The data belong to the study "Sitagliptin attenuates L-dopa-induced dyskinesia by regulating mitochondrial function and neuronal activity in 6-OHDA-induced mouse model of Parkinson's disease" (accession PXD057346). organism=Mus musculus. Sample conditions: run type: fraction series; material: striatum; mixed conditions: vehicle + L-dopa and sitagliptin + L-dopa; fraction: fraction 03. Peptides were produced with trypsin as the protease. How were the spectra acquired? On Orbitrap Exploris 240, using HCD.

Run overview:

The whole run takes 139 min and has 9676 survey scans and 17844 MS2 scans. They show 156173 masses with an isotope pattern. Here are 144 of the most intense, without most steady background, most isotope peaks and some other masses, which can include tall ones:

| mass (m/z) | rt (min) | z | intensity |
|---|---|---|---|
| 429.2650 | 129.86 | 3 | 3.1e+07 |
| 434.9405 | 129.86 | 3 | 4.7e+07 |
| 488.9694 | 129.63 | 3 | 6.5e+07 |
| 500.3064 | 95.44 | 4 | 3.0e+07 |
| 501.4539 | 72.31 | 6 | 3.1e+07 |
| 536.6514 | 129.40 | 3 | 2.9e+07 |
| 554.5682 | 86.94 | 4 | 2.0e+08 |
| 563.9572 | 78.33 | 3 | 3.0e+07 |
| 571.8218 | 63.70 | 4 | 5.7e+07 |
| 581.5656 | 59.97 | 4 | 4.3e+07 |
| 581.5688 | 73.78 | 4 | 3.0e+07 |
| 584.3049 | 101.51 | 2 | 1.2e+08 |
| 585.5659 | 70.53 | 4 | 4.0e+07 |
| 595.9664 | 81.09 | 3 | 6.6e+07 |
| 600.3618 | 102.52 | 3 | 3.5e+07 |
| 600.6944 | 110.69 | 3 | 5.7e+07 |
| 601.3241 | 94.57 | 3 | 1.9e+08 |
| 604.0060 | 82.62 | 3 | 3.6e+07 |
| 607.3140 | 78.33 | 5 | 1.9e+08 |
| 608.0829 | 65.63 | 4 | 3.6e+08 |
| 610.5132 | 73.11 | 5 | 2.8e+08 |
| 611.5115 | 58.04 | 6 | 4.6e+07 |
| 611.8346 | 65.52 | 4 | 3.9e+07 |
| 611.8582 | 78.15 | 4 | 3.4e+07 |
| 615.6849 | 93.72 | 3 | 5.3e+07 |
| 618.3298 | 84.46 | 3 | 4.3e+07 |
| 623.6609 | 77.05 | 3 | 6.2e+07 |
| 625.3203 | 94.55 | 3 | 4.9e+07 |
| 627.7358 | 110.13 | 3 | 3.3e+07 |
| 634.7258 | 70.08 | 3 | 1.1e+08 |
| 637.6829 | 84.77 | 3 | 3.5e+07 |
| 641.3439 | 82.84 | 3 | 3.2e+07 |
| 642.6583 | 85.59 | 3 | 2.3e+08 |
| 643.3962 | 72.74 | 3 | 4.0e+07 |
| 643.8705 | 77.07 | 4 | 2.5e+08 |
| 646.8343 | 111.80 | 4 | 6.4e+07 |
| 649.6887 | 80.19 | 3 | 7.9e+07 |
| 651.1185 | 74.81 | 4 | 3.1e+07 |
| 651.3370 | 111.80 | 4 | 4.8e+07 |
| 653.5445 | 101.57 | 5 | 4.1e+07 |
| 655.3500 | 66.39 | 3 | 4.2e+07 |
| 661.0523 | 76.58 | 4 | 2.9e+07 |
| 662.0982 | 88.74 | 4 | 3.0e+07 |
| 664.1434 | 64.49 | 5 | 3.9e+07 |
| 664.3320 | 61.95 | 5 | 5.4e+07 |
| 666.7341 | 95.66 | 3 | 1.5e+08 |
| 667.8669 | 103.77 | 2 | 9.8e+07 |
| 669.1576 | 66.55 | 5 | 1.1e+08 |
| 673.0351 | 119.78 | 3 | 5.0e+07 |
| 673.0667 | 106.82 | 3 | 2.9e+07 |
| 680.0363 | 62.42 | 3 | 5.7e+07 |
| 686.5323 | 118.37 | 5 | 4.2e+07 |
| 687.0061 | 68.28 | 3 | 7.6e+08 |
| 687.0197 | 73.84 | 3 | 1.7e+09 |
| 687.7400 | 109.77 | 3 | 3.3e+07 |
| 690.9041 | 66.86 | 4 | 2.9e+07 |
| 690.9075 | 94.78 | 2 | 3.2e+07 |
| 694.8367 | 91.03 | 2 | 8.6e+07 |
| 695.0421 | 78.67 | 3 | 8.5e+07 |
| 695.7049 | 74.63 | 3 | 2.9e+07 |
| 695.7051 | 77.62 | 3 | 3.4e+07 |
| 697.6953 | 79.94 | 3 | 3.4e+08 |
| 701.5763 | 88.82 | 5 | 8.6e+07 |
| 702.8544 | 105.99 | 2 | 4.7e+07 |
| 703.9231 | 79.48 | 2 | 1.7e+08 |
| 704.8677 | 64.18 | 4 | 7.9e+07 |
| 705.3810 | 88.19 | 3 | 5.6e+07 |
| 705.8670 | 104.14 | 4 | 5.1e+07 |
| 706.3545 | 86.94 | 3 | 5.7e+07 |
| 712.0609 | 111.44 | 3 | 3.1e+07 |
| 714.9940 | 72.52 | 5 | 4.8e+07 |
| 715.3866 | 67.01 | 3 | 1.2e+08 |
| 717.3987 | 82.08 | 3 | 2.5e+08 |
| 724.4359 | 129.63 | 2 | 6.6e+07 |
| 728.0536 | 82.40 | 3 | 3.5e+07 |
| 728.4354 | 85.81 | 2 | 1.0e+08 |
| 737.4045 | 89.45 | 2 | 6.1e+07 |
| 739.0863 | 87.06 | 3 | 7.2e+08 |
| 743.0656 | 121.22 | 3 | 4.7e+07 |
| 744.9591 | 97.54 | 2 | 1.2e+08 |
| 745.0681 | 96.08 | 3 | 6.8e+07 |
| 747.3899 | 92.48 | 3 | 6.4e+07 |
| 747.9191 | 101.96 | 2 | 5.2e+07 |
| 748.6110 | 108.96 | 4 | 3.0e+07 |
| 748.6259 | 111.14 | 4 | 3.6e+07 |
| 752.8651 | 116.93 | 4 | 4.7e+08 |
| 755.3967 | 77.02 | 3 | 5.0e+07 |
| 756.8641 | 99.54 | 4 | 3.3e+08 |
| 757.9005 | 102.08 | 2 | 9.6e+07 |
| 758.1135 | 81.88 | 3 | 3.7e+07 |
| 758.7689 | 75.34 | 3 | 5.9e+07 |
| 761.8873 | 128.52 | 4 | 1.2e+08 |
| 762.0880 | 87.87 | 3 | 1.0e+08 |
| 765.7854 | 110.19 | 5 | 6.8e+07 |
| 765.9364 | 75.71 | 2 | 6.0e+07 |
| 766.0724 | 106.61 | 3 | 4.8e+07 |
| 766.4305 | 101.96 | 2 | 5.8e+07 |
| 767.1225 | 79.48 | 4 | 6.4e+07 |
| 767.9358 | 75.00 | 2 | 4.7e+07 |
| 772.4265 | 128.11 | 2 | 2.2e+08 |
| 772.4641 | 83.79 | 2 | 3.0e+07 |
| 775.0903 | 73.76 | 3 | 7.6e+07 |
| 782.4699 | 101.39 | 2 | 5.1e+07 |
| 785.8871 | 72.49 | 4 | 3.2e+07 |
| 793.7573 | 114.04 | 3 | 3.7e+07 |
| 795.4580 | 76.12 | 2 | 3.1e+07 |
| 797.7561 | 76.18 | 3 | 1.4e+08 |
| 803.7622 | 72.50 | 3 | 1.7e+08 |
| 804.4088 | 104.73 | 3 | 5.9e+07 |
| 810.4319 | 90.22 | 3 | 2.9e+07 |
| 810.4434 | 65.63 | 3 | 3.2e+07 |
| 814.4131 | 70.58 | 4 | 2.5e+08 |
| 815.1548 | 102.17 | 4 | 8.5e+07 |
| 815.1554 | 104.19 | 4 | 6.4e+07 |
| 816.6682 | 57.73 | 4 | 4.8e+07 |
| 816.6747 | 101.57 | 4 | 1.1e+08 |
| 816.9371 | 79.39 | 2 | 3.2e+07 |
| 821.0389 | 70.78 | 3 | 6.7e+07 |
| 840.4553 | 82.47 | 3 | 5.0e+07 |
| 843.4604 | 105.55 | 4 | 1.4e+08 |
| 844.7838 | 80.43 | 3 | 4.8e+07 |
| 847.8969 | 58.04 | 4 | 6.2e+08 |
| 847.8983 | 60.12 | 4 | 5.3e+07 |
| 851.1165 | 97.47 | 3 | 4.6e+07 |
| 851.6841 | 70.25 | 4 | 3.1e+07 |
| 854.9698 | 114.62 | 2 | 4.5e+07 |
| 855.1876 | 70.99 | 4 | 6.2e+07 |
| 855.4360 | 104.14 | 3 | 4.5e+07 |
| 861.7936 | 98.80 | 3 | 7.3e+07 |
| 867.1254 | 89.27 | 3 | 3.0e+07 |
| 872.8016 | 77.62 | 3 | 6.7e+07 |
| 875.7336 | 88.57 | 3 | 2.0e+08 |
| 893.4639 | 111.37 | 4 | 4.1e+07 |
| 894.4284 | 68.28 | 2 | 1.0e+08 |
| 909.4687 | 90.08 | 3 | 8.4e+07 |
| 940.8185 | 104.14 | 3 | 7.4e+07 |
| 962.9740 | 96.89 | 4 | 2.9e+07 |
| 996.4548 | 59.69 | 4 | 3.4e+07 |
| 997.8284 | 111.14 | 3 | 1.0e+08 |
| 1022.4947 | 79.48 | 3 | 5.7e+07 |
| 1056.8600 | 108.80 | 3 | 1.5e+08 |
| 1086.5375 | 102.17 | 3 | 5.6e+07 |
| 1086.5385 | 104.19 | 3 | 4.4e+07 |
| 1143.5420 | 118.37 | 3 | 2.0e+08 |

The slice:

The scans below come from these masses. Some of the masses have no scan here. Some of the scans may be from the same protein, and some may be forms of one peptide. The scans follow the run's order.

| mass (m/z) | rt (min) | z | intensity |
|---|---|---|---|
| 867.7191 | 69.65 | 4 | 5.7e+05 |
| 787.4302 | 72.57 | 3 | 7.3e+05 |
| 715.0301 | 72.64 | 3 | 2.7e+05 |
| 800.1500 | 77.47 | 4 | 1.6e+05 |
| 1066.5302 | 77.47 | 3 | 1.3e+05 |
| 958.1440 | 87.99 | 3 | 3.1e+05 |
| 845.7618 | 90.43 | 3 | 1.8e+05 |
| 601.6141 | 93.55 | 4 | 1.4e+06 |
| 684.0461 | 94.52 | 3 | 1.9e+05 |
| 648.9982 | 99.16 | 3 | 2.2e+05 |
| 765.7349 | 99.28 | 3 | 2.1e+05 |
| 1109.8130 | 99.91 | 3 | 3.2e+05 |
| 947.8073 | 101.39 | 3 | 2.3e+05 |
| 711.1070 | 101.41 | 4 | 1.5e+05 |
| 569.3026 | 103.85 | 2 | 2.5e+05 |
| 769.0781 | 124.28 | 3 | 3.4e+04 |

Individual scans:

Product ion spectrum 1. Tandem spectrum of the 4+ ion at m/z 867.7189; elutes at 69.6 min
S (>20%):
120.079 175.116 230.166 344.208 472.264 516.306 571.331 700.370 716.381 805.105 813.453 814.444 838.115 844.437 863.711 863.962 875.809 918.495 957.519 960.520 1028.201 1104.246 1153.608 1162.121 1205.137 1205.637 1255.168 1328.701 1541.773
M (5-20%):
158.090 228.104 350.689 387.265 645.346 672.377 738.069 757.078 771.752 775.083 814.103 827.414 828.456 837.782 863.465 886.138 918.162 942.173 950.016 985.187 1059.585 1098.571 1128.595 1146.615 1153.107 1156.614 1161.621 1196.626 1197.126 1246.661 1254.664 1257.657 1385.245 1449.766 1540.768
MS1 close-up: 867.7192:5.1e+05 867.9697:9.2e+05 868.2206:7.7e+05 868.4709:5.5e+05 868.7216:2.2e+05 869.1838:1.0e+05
Proposed peptide: [TMT6plex]-NQVELFVSPGNRK[TMT6plex]PGETQALQAEEVLR
Est. probability: 0.99
Fragment annotation:
- b4, 700.370
- b5, 813.453
- imm. F, 120.079
- y1, 175.116
- whole tag, 230.166
- y20++ isotope, 1205.637
- b6, 960.520
- y19++ isotope, 1162.121
- y6, 716.381
- y7, 844.437
- b3, 571.331
- b2, 472.264
- b19+++ isotope, 838.115
- precursor-NH3++++ 2nd isotope, 863.962
- y21++ isotope, 1255.168
- y19-NH3++ isotope, 1153.608
- b21+++ isotope, 918.495
- precursor-NH3++++ isotope, 863.711
- y4, 516.306
- y20++, 1205.137
- y14 isotope, 1541.773
- y8, 957.519
- b1, 344.208
- y3, 387.265
- y14, 1540.768
- y19++, 1161.621
- y20-NH3++ isotope, 1197.126
- b18+++, 814.103
- b7, 1059.585
- b19+++, 837.782
- y5, 645.346
- precursor-NH3++++, 863.465
- y19-NH3++, 1153.107
- y7-NH3, 827.414
- y11, 1257.657
- b21+++, 918.162
- y21++, 1254.664
- b8, 1146.615
- y1-NH3, 158.090
- y20-NH3++, 1196.626
- y10, 1156.614
- a4, 672.377

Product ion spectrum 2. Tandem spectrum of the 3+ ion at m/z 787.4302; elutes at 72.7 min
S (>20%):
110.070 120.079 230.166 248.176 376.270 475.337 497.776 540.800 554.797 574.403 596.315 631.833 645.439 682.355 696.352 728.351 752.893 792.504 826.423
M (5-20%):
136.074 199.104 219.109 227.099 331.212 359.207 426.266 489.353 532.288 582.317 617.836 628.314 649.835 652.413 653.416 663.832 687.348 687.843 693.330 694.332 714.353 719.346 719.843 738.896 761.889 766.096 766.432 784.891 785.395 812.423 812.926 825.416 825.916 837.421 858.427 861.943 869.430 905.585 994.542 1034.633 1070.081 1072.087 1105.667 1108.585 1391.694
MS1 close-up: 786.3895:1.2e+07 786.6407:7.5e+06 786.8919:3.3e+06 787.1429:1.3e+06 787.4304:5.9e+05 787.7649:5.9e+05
Proposed peptide: [TMT6plex]-EK[TMT6plex]YDNM[Oxidation]AELFAVVK[TMT6plex]
Est. probability: 0.99
Fragment annotation:
- b4++, 497.776
- y4, 645.439
- y2, 475.337
- y1, 376.270
- y3, 574.403
- whole tag, 230.166
- y5, 792.504
- b5++, 554.797
- b8++, 728.351
- imm. F, 120.079
- b6++, 628.314
- b7++, 663.832
- y6, 905.585
- b9++ isotope, 785.395
- precursor-CH4SO+++ isotope, 766.432
- b4, 994.542
- b9++, 784.891
- y7, 1034.633
- imm. Y, 136.074
- b8-CH4SO, 1391.694
- y8, 1105.667
- b5, 1108.585
- precursor-CH4SO+++, 766.096
- b10++, 858.427
- b1, 359.207
- int FA, 219.109
- b8-NH3++, 719.843
- a1, 331.212
- b8-H2O++, 719.346

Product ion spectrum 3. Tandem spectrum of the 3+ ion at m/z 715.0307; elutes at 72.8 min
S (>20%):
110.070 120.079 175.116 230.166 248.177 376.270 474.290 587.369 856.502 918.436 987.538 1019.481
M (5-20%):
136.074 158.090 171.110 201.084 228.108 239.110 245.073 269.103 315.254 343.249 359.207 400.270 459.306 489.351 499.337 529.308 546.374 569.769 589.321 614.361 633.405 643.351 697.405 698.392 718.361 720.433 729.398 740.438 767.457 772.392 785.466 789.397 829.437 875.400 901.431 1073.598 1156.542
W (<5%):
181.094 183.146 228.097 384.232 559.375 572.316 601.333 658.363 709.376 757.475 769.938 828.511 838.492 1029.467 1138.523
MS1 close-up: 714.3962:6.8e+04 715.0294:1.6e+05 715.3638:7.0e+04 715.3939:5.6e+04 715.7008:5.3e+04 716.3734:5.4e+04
Proposed peptide: [TMT6plex]-IMLPTAMHTEAEDVSLR
Est. probability: 0.99
Fragment annotation:
- imm. H, 110.070
- b3, 587.369
- whole tag, 230.166
- b2, 474.290
- y9, 1019.481
- y1, 175.116
- b6, 856.502
- y8, 918.436
- b7, 987.538
- b5, 785.466
- y7, 789.397
- b1, 343.249
- y10-H2O++, 569.769
- y10, 1156.542
- b5-H2O, 767.457
- a1, 315.254
- y5, 589.321
- int HT, 239.110
- y6, 718.361
- int MH, 269.103
- y1-NH3, 158.090
- int EA, 201.084
- int ED, 245.073
- b6-H2O, 838.492
- a3, 559.375
- y10-H2O, 1138.523
- a6, 828.511
- a5, 757.475

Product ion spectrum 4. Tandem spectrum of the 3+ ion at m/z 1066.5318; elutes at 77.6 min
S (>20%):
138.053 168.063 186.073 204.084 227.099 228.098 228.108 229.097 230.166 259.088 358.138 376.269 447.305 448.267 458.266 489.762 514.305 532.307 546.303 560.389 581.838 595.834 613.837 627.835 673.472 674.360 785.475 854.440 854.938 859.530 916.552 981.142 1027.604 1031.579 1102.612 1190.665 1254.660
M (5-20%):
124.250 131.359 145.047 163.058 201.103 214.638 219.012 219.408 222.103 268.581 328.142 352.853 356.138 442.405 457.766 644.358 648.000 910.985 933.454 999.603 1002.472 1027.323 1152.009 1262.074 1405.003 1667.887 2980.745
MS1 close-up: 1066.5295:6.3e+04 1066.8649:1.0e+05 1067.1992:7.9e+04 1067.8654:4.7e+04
Proposed peptide: [TMT6plex]-K[TMT6plex]M[Oxidation]DELYPMEPEEEAN[Deamidated]GGEILAK[TMT6plex]
Est. probability: 0.90
Fragment annotation:
- y3, 560.389
- y8, 1031.579
- b6-CH4SO, 1190.665
- y7, 916.552
- b6++, 627.835
- whole tag, 230.166
- y9, 1102.612
- y1, 376.269
- b5-CH4SO, 1027.604
- y4, 673.472
- b5++, 546.303
- y2, 447.305
- b6, 1254.660
- b3-CH4SO, 785.475
- b4++, 489.762
- y6, 859.530
- int PME, 358.138
- int EPE, 356.138

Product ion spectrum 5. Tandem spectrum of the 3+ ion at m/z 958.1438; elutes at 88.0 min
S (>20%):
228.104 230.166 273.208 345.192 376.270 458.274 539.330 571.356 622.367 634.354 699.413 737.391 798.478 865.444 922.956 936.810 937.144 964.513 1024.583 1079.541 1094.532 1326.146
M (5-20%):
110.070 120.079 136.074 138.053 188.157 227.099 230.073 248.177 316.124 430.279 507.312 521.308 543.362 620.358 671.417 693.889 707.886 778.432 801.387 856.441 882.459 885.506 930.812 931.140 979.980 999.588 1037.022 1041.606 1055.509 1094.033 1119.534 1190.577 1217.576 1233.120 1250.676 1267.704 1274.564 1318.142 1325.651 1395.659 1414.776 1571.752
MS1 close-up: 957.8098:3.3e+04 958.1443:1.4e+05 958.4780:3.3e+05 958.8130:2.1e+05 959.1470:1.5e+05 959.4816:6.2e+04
Proposed peptide: [TMT6plex]-DLLQVSRPEFPW[Dioxidation]DNIDM[Oxidation]YK[TMT6plex]
Est. probability: 0.90
Fragment annotation:
- precursor-CH4SO+++ isotope, 937.144
- y3-CH4SO, 622.367
- whole tag, 230.166
- b1, 345.192
- b4, 699.413
- precursor-CH4SO+++, 936.810
- b13++, 922.956
- y4-CH4SO, 737.391
- y6-CH4SO, 964.513
- b2, 458.274
- b3, 571.356
- y1, 376.270
- b5, 798.478
- y2, 539.330
- b12++, 865.444
- y7-CH4SO, 1079.541
- b9++, 634.354
- b7-NH3, 1024.583
- b10++, 707.886
- b14++, 979.980
- b7++, 521.308
- a2, 430.279
- b16++, 1094.033
- b9, 1267.704
- imm. Y, 136.074
- int PE, 227.099
- int PW[Dioxidation], 316.124
- a4, 671.417
- b10, 1414.776
- a3, 543.362
- b6, 885.506
- b12-H2O++, 856.441
- imm. F, 120.079
- int DN, 230.073
- b7, 1041.606
- y4, 801.387
- b9-NH3, 1250.676

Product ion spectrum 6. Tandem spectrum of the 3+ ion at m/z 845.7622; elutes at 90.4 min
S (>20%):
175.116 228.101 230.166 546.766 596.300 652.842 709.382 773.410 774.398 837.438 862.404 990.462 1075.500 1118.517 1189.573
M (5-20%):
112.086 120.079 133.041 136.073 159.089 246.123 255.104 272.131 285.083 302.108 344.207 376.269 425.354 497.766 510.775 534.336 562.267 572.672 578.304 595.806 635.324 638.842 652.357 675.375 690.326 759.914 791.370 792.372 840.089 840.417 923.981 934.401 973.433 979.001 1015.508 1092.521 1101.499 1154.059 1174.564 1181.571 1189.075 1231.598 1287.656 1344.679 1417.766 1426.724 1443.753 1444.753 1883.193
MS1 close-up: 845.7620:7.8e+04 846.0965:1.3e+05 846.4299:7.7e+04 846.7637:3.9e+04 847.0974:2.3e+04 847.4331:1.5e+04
Proposed peptide: [TMT6plex]-NYAGRWDVLIQQATQC[Carbamidomethyl]LNR
Est. probability: 0.99
Fragment annotation:
- b7++, 546.766
- y9, 1118.517
- b10++, 709.382
- b7-NH3, 1075.500
- whole tag, 230.166
- b5-NH3, 774.398
- y7, 862.404
- b9++, 652.842
- b11++, 773.410
- b8++, 596.300
- b12++, 837.438
- y1, 175.116
- y8, 990.462
- y10, 1231.598
- precursor-NH3+++ isotope, 840.417
- b8-NH3, 1174.564
- y12 isotope, 1444.753
- y12, 1443.753
- imm. W, 159.089
- b9-NH3, 1287.656
- y9-NH3, 1101.499
- b3, 578.304
- y11, 1344.679
- b7, 1092.521
- imm. R-NH3, 112.086
- imm. C(cam), 133.041
- b1, 344.207
- y4, 562.267
- int WD, 302.108
- y2-NH3, 272.131
- y6, 791.370
- y12-NH3, 1426.724
- imm. Y, 136.073
- y5, 690.326
- y8-NH3, 973.433
- b15-NH3++, 979.001
- b10, 1417.766
- b4, 635.324
- precursor-NH3+++, 840.089

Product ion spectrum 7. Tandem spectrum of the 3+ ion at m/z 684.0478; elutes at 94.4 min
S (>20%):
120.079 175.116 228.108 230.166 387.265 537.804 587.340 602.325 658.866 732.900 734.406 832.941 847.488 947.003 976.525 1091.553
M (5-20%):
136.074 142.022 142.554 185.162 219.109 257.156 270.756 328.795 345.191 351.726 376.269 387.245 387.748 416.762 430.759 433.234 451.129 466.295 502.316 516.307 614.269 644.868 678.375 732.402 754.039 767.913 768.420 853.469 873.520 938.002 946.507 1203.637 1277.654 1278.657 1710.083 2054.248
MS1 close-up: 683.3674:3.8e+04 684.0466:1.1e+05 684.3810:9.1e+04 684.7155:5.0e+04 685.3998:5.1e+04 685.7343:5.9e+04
Proposed peptide: [TMT6plex]-N[Deamidated]K[TMT6plex]ASVDELFAEIVR
Est. probability: 0.99
Fragment annotation:
- b7++, 602.325
- b6++, 537.804
- b8++, 658.866
- y8, 976.525
- y1, 175.116
- imm. F, 120.079
- y6, 734.406
- whole tag, 230.166
- y3, 387.265
- y5, 587.340
- y9, 1091.553
- y7, 847.488
- b1, 345.191
- b4++, 430.759
- b10++ isotope, 768.420
- y11 isotope, 1278.657
- y11, 1277.654
- b10++, 767.913
- y2-NH3, 257.156
- precursor-NH3+++, 678.375
- int FA, 219.109
- b3++ isotope, 387.748
- b3++, 387.245
- y4, 516.307
- b7, 1203.637
- b9++, 732.402
- y13++, 853.469
- b2++, 351.726

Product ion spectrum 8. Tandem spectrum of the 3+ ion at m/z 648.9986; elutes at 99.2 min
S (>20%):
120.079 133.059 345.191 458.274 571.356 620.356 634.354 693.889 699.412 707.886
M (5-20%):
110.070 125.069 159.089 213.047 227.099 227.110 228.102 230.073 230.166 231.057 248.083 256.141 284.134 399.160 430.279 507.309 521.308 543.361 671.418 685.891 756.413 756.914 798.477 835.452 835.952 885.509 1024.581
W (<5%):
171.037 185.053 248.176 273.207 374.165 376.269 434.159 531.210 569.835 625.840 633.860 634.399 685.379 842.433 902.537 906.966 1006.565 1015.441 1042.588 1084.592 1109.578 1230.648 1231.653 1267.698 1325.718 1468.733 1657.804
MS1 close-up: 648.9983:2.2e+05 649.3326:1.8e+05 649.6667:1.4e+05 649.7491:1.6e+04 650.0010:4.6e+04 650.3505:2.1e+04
Relative to scan 5, the neutral mass is about 927.44 Da lighter. Shared peaks include that scan's b3, b4, b5, b6, b7++, b9, b9++ and b10++.
Proposed peptide: [TMT6plex]-DLLQVSRPEFPWDN
Est. probability: 0.99
Fragment annotation:
- b9++, 634.354
- y1, 133.059
- b4, 699.412
- b3, 571.356
- imm. F, 120.079
- b10++, 707.886
- b1, 345.191
- b2, 458.274
- y2-NH3, 231.057
- b7++, 521.308
- int PW-CO, 256.141
- whole tag, 230.166
- y2, 248.083
- int PWD, 399.160
- int PW, 284.134
- b5, 798.477
- int PE, 227.099
- imm. W, 159.089
- b11++ isotope, 756.914
- a2, 430.279
- b7-NH3, 1024.581
- a3, 543.361
- a4, 671.418
- b11++, 756.413
- y2-H2O, 230.073
- b6, 885.509
- b9-NH3++, 625.840
- b9, 1267.698
- b13++, 906.966
- b8++, 569.835
- y4, 531.210
- int PEF, 374.165
- y3, 434.159

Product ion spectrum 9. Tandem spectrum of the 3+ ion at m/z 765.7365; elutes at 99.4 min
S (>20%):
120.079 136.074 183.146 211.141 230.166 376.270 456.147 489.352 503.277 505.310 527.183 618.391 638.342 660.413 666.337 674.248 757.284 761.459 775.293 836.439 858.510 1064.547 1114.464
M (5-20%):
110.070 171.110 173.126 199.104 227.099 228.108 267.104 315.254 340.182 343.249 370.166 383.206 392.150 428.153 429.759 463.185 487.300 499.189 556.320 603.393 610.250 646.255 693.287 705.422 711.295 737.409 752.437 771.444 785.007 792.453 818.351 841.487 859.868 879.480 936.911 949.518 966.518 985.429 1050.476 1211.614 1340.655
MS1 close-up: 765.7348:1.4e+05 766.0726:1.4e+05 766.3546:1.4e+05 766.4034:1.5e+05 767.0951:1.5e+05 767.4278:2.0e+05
Proposed peptide: [Acetyl]-M[Oxidation]EHAFTPLEPLLPTGNLK[TMT6plex]
Est. probability: 0.99
Fragment annotation:
- y6, 858.510
- y1, 376.270
- b6, 775.293
- whole tag, 230.166
- int PL-CO, 183.146
- y4, 660.413
- b4, 527.183
- y5, 761.459
- b6-H2O, 757.284
- int PL, 211.141
- imm. F, 120.079
- b9, 1114.464
- b5, 674.248
- b3, 456.147
- y2, 489.352
- b3-CH4SO, 392.150
- b8, 985.429
- b6-CH4SO, 711.295
- b5-CH4SO, 610.250
- y6++, 429.759
- b4-CH4SO, 463.185
- imm. H, 110.070
- int PLE, 340.182
- a5, 646.255
- y3, 603.393
- int TP, 199.104
- int TP-CO, 171.110
- y6-NH3, 841.487
- int PTGN, 370.166
- a4, 499.189
- int EP, 227.099
- y12-NH3++, 752.437
- b9-CH4SO, 1050.476
- int EH, 267.104
- a3, 428.153

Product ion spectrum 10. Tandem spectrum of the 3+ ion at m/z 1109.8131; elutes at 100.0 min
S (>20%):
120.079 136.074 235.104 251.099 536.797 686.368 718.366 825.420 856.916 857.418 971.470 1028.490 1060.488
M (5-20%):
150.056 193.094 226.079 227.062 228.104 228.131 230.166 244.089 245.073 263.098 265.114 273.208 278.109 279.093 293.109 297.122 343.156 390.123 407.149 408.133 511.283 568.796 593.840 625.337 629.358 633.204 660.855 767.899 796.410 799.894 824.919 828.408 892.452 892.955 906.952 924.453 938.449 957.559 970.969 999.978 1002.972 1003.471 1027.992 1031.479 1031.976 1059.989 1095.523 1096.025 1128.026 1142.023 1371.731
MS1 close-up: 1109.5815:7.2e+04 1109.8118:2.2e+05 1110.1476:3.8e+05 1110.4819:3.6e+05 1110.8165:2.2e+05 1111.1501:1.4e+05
Proposed peptide: [TMT6plex]-ATM[Oxidation]K[TMT6plex]DDLADYGGYEGGYVQDYEDFM
Est. probability: 0.99
Fragment annotation:
- imm. Y, 136.074
- imm. F, 120.079
- b12++ isotope, 857.418
- b16++ isotope, 1060.488
- b9++, 718.366
- b12++, 856.916
- b6++, 568.796
- int EGG, 244.089
- b14++ isotope, 1003.471
- whole tag, 230.166
- int DYE, 408.133
- b16++, 1059.989
- b15++ isotope, 1031.976
- int DYE-H2O, 390.123
- b10++, 799.894
- b9-CH4SO, 1371.731
- b13++, 938.449
- int QDY, 407.149
- y2, 297.122
- b8++, 660.855
- y1, 150.056
- b11++, 828.408
- b7++, 625.337
- int YGG, 278.109
- b14++, 1002.972
- int VQD, 343.156
- b15++, 1031.479
- b5++, 511.283
- a1, 273.208
- int EGG-H2O, 226.079
- b5-CH4SO, 957.559

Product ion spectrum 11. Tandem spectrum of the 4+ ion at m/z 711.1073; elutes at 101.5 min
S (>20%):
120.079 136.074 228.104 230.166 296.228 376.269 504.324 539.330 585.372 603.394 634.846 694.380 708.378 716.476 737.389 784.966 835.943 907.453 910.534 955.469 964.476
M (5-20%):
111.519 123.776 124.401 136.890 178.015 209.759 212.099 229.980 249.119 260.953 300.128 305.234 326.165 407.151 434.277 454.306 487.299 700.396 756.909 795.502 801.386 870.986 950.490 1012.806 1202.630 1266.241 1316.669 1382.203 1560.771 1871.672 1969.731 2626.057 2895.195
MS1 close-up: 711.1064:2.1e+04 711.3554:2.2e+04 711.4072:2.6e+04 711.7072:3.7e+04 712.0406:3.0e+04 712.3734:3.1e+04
Relative to scan 5, the neutral mass is about 31.01 Da lighter. Shared peaks include that scan's y1, y2 and y4. Shifted by that mass, divided by the ion's charge: that scan's b13++ to 907.453, b14++ to 964.476.
Proposed peptide: [TMT6plex]-DLLQ[Deamidated]VSRPEFPWDNIDM[Oxidation]YK[TMT6plex]
Est. probability: 0.95
Fragment annotation:
- imm. F, 120.079
- b9++, 634.846
- y1, 376.269
- b13++, 907.453
- y2, 539.330
- b10++, 708.378
- imm. Y, 136.074
- whole tag, 230.166
- y4-CH4SO, 737.389
- b14-H2O++, 955.469
- b14++, 964.476
- b11++, 756.909
- b4, 700.396
- y4, 801.386

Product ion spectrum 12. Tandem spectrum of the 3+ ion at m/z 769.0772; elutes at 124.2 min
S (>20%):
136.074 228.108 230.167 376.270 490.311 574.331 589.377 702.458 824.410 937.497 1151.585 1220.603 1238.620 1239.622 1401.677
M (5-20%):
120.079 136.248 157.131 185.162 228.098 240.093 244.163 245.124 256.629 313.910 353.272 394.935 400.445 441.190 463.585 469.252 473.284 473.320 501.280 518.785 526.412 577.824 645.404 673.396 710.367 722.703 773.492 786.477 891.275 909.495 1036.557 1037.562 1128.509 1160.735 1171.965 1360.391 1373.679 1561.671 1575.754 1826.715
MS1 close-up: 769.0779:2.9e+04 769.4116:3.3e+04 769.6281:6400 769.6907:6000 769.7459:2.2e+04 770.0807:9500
Proposed peptide: unknown

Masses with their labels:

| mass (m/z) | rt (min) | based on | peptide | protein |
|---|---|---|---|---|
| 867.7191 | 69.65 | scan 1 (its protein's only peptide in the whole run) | [TMT6plex]-NQVELFVSPGNRK[TMT6plex]PGETQALQAEEVLR | Ptprr (rests on one peptide) |
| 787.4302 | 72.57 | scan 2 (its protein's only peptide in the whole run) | [TMT6plex]-EK[TMT6plex]YDNM[Oxidation]AELFAVVK[TMT6plex] | Vps28 (rests on one peptide) |
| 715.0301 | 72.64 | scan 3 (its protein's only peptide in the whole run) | [TMT6plex]-IMLPTAMHTEAEDVSLR | Nrxn2 (rests on one peptide) |
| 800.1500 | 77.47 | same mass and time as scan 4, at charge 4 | [TMT6plex]-K[TMT6plex]M[Oxidation]DELYPMEPEEEAN[Deamidated]GGEILAK[TMT6plex] | Penk |
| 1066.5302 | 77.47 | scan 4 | [TMT6plex]-K[TMT6plex]M[Oxidation]DELYPMEPEEEAN[Deamidated]GGEILAK[TMT6plex] | Penk |
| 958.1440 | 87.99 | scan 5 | [TMT6plex]-DLLQVSRPEFPW[Dioxidation]DNIDM[Oxidation]YK[TMT6plex] | Penk |
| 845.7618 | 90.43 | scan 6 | [TMT6plex]-NYAGRWDVLIQQATQC[Carbamidomethyl]LNR | Hnrnpul1 |
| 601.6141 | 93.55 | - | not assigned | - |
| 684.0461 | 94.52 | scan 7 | [TMT6plex]-N[Deamidated]K[TMT6plex]ASVDELFAEIVR | Rap2b |
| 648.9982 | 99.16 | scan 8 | [TMT6plex]-DLLQVSRPEFPWDN | Penk |
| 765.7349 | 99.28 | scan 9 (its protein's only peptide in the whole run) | [Acetyl]-M[Oxidation]EHAFTPLEPLLPTGNLK[TMT6plex] | Tpk1 (rests on one peptide) |
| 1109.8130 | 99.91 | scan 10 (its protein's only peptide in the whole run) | [TMT6plex]-ATM[Oxidation]K[TMT6plex]DDLADYGGYEGGYVQDYEDFM | Eif3j1 (or a close relative) (rests on one peptide) |
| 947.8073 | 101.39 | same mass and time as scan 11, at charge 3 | [TMT6plex]-DLLQ[Deamidated]VSRPEFPWDNIDM[Oxidation]YK[TMT6plex] | Penk |
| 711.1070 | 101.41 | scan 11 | [TMT6plex]-DLLQ[Deamidated]VSRPEFPWDNIDM[Oxidation]YK[TMT6plex] | Penk |
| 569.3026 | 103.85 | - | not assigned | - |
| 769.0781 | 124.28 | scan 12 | not assigned | - |

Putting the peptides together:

- Scans 4, 5, 8 and 11: 3 peptides of Proenkephalin-A (Penk, P22005). These scans cover residues 67-85 and 113-134 of its 268 residues.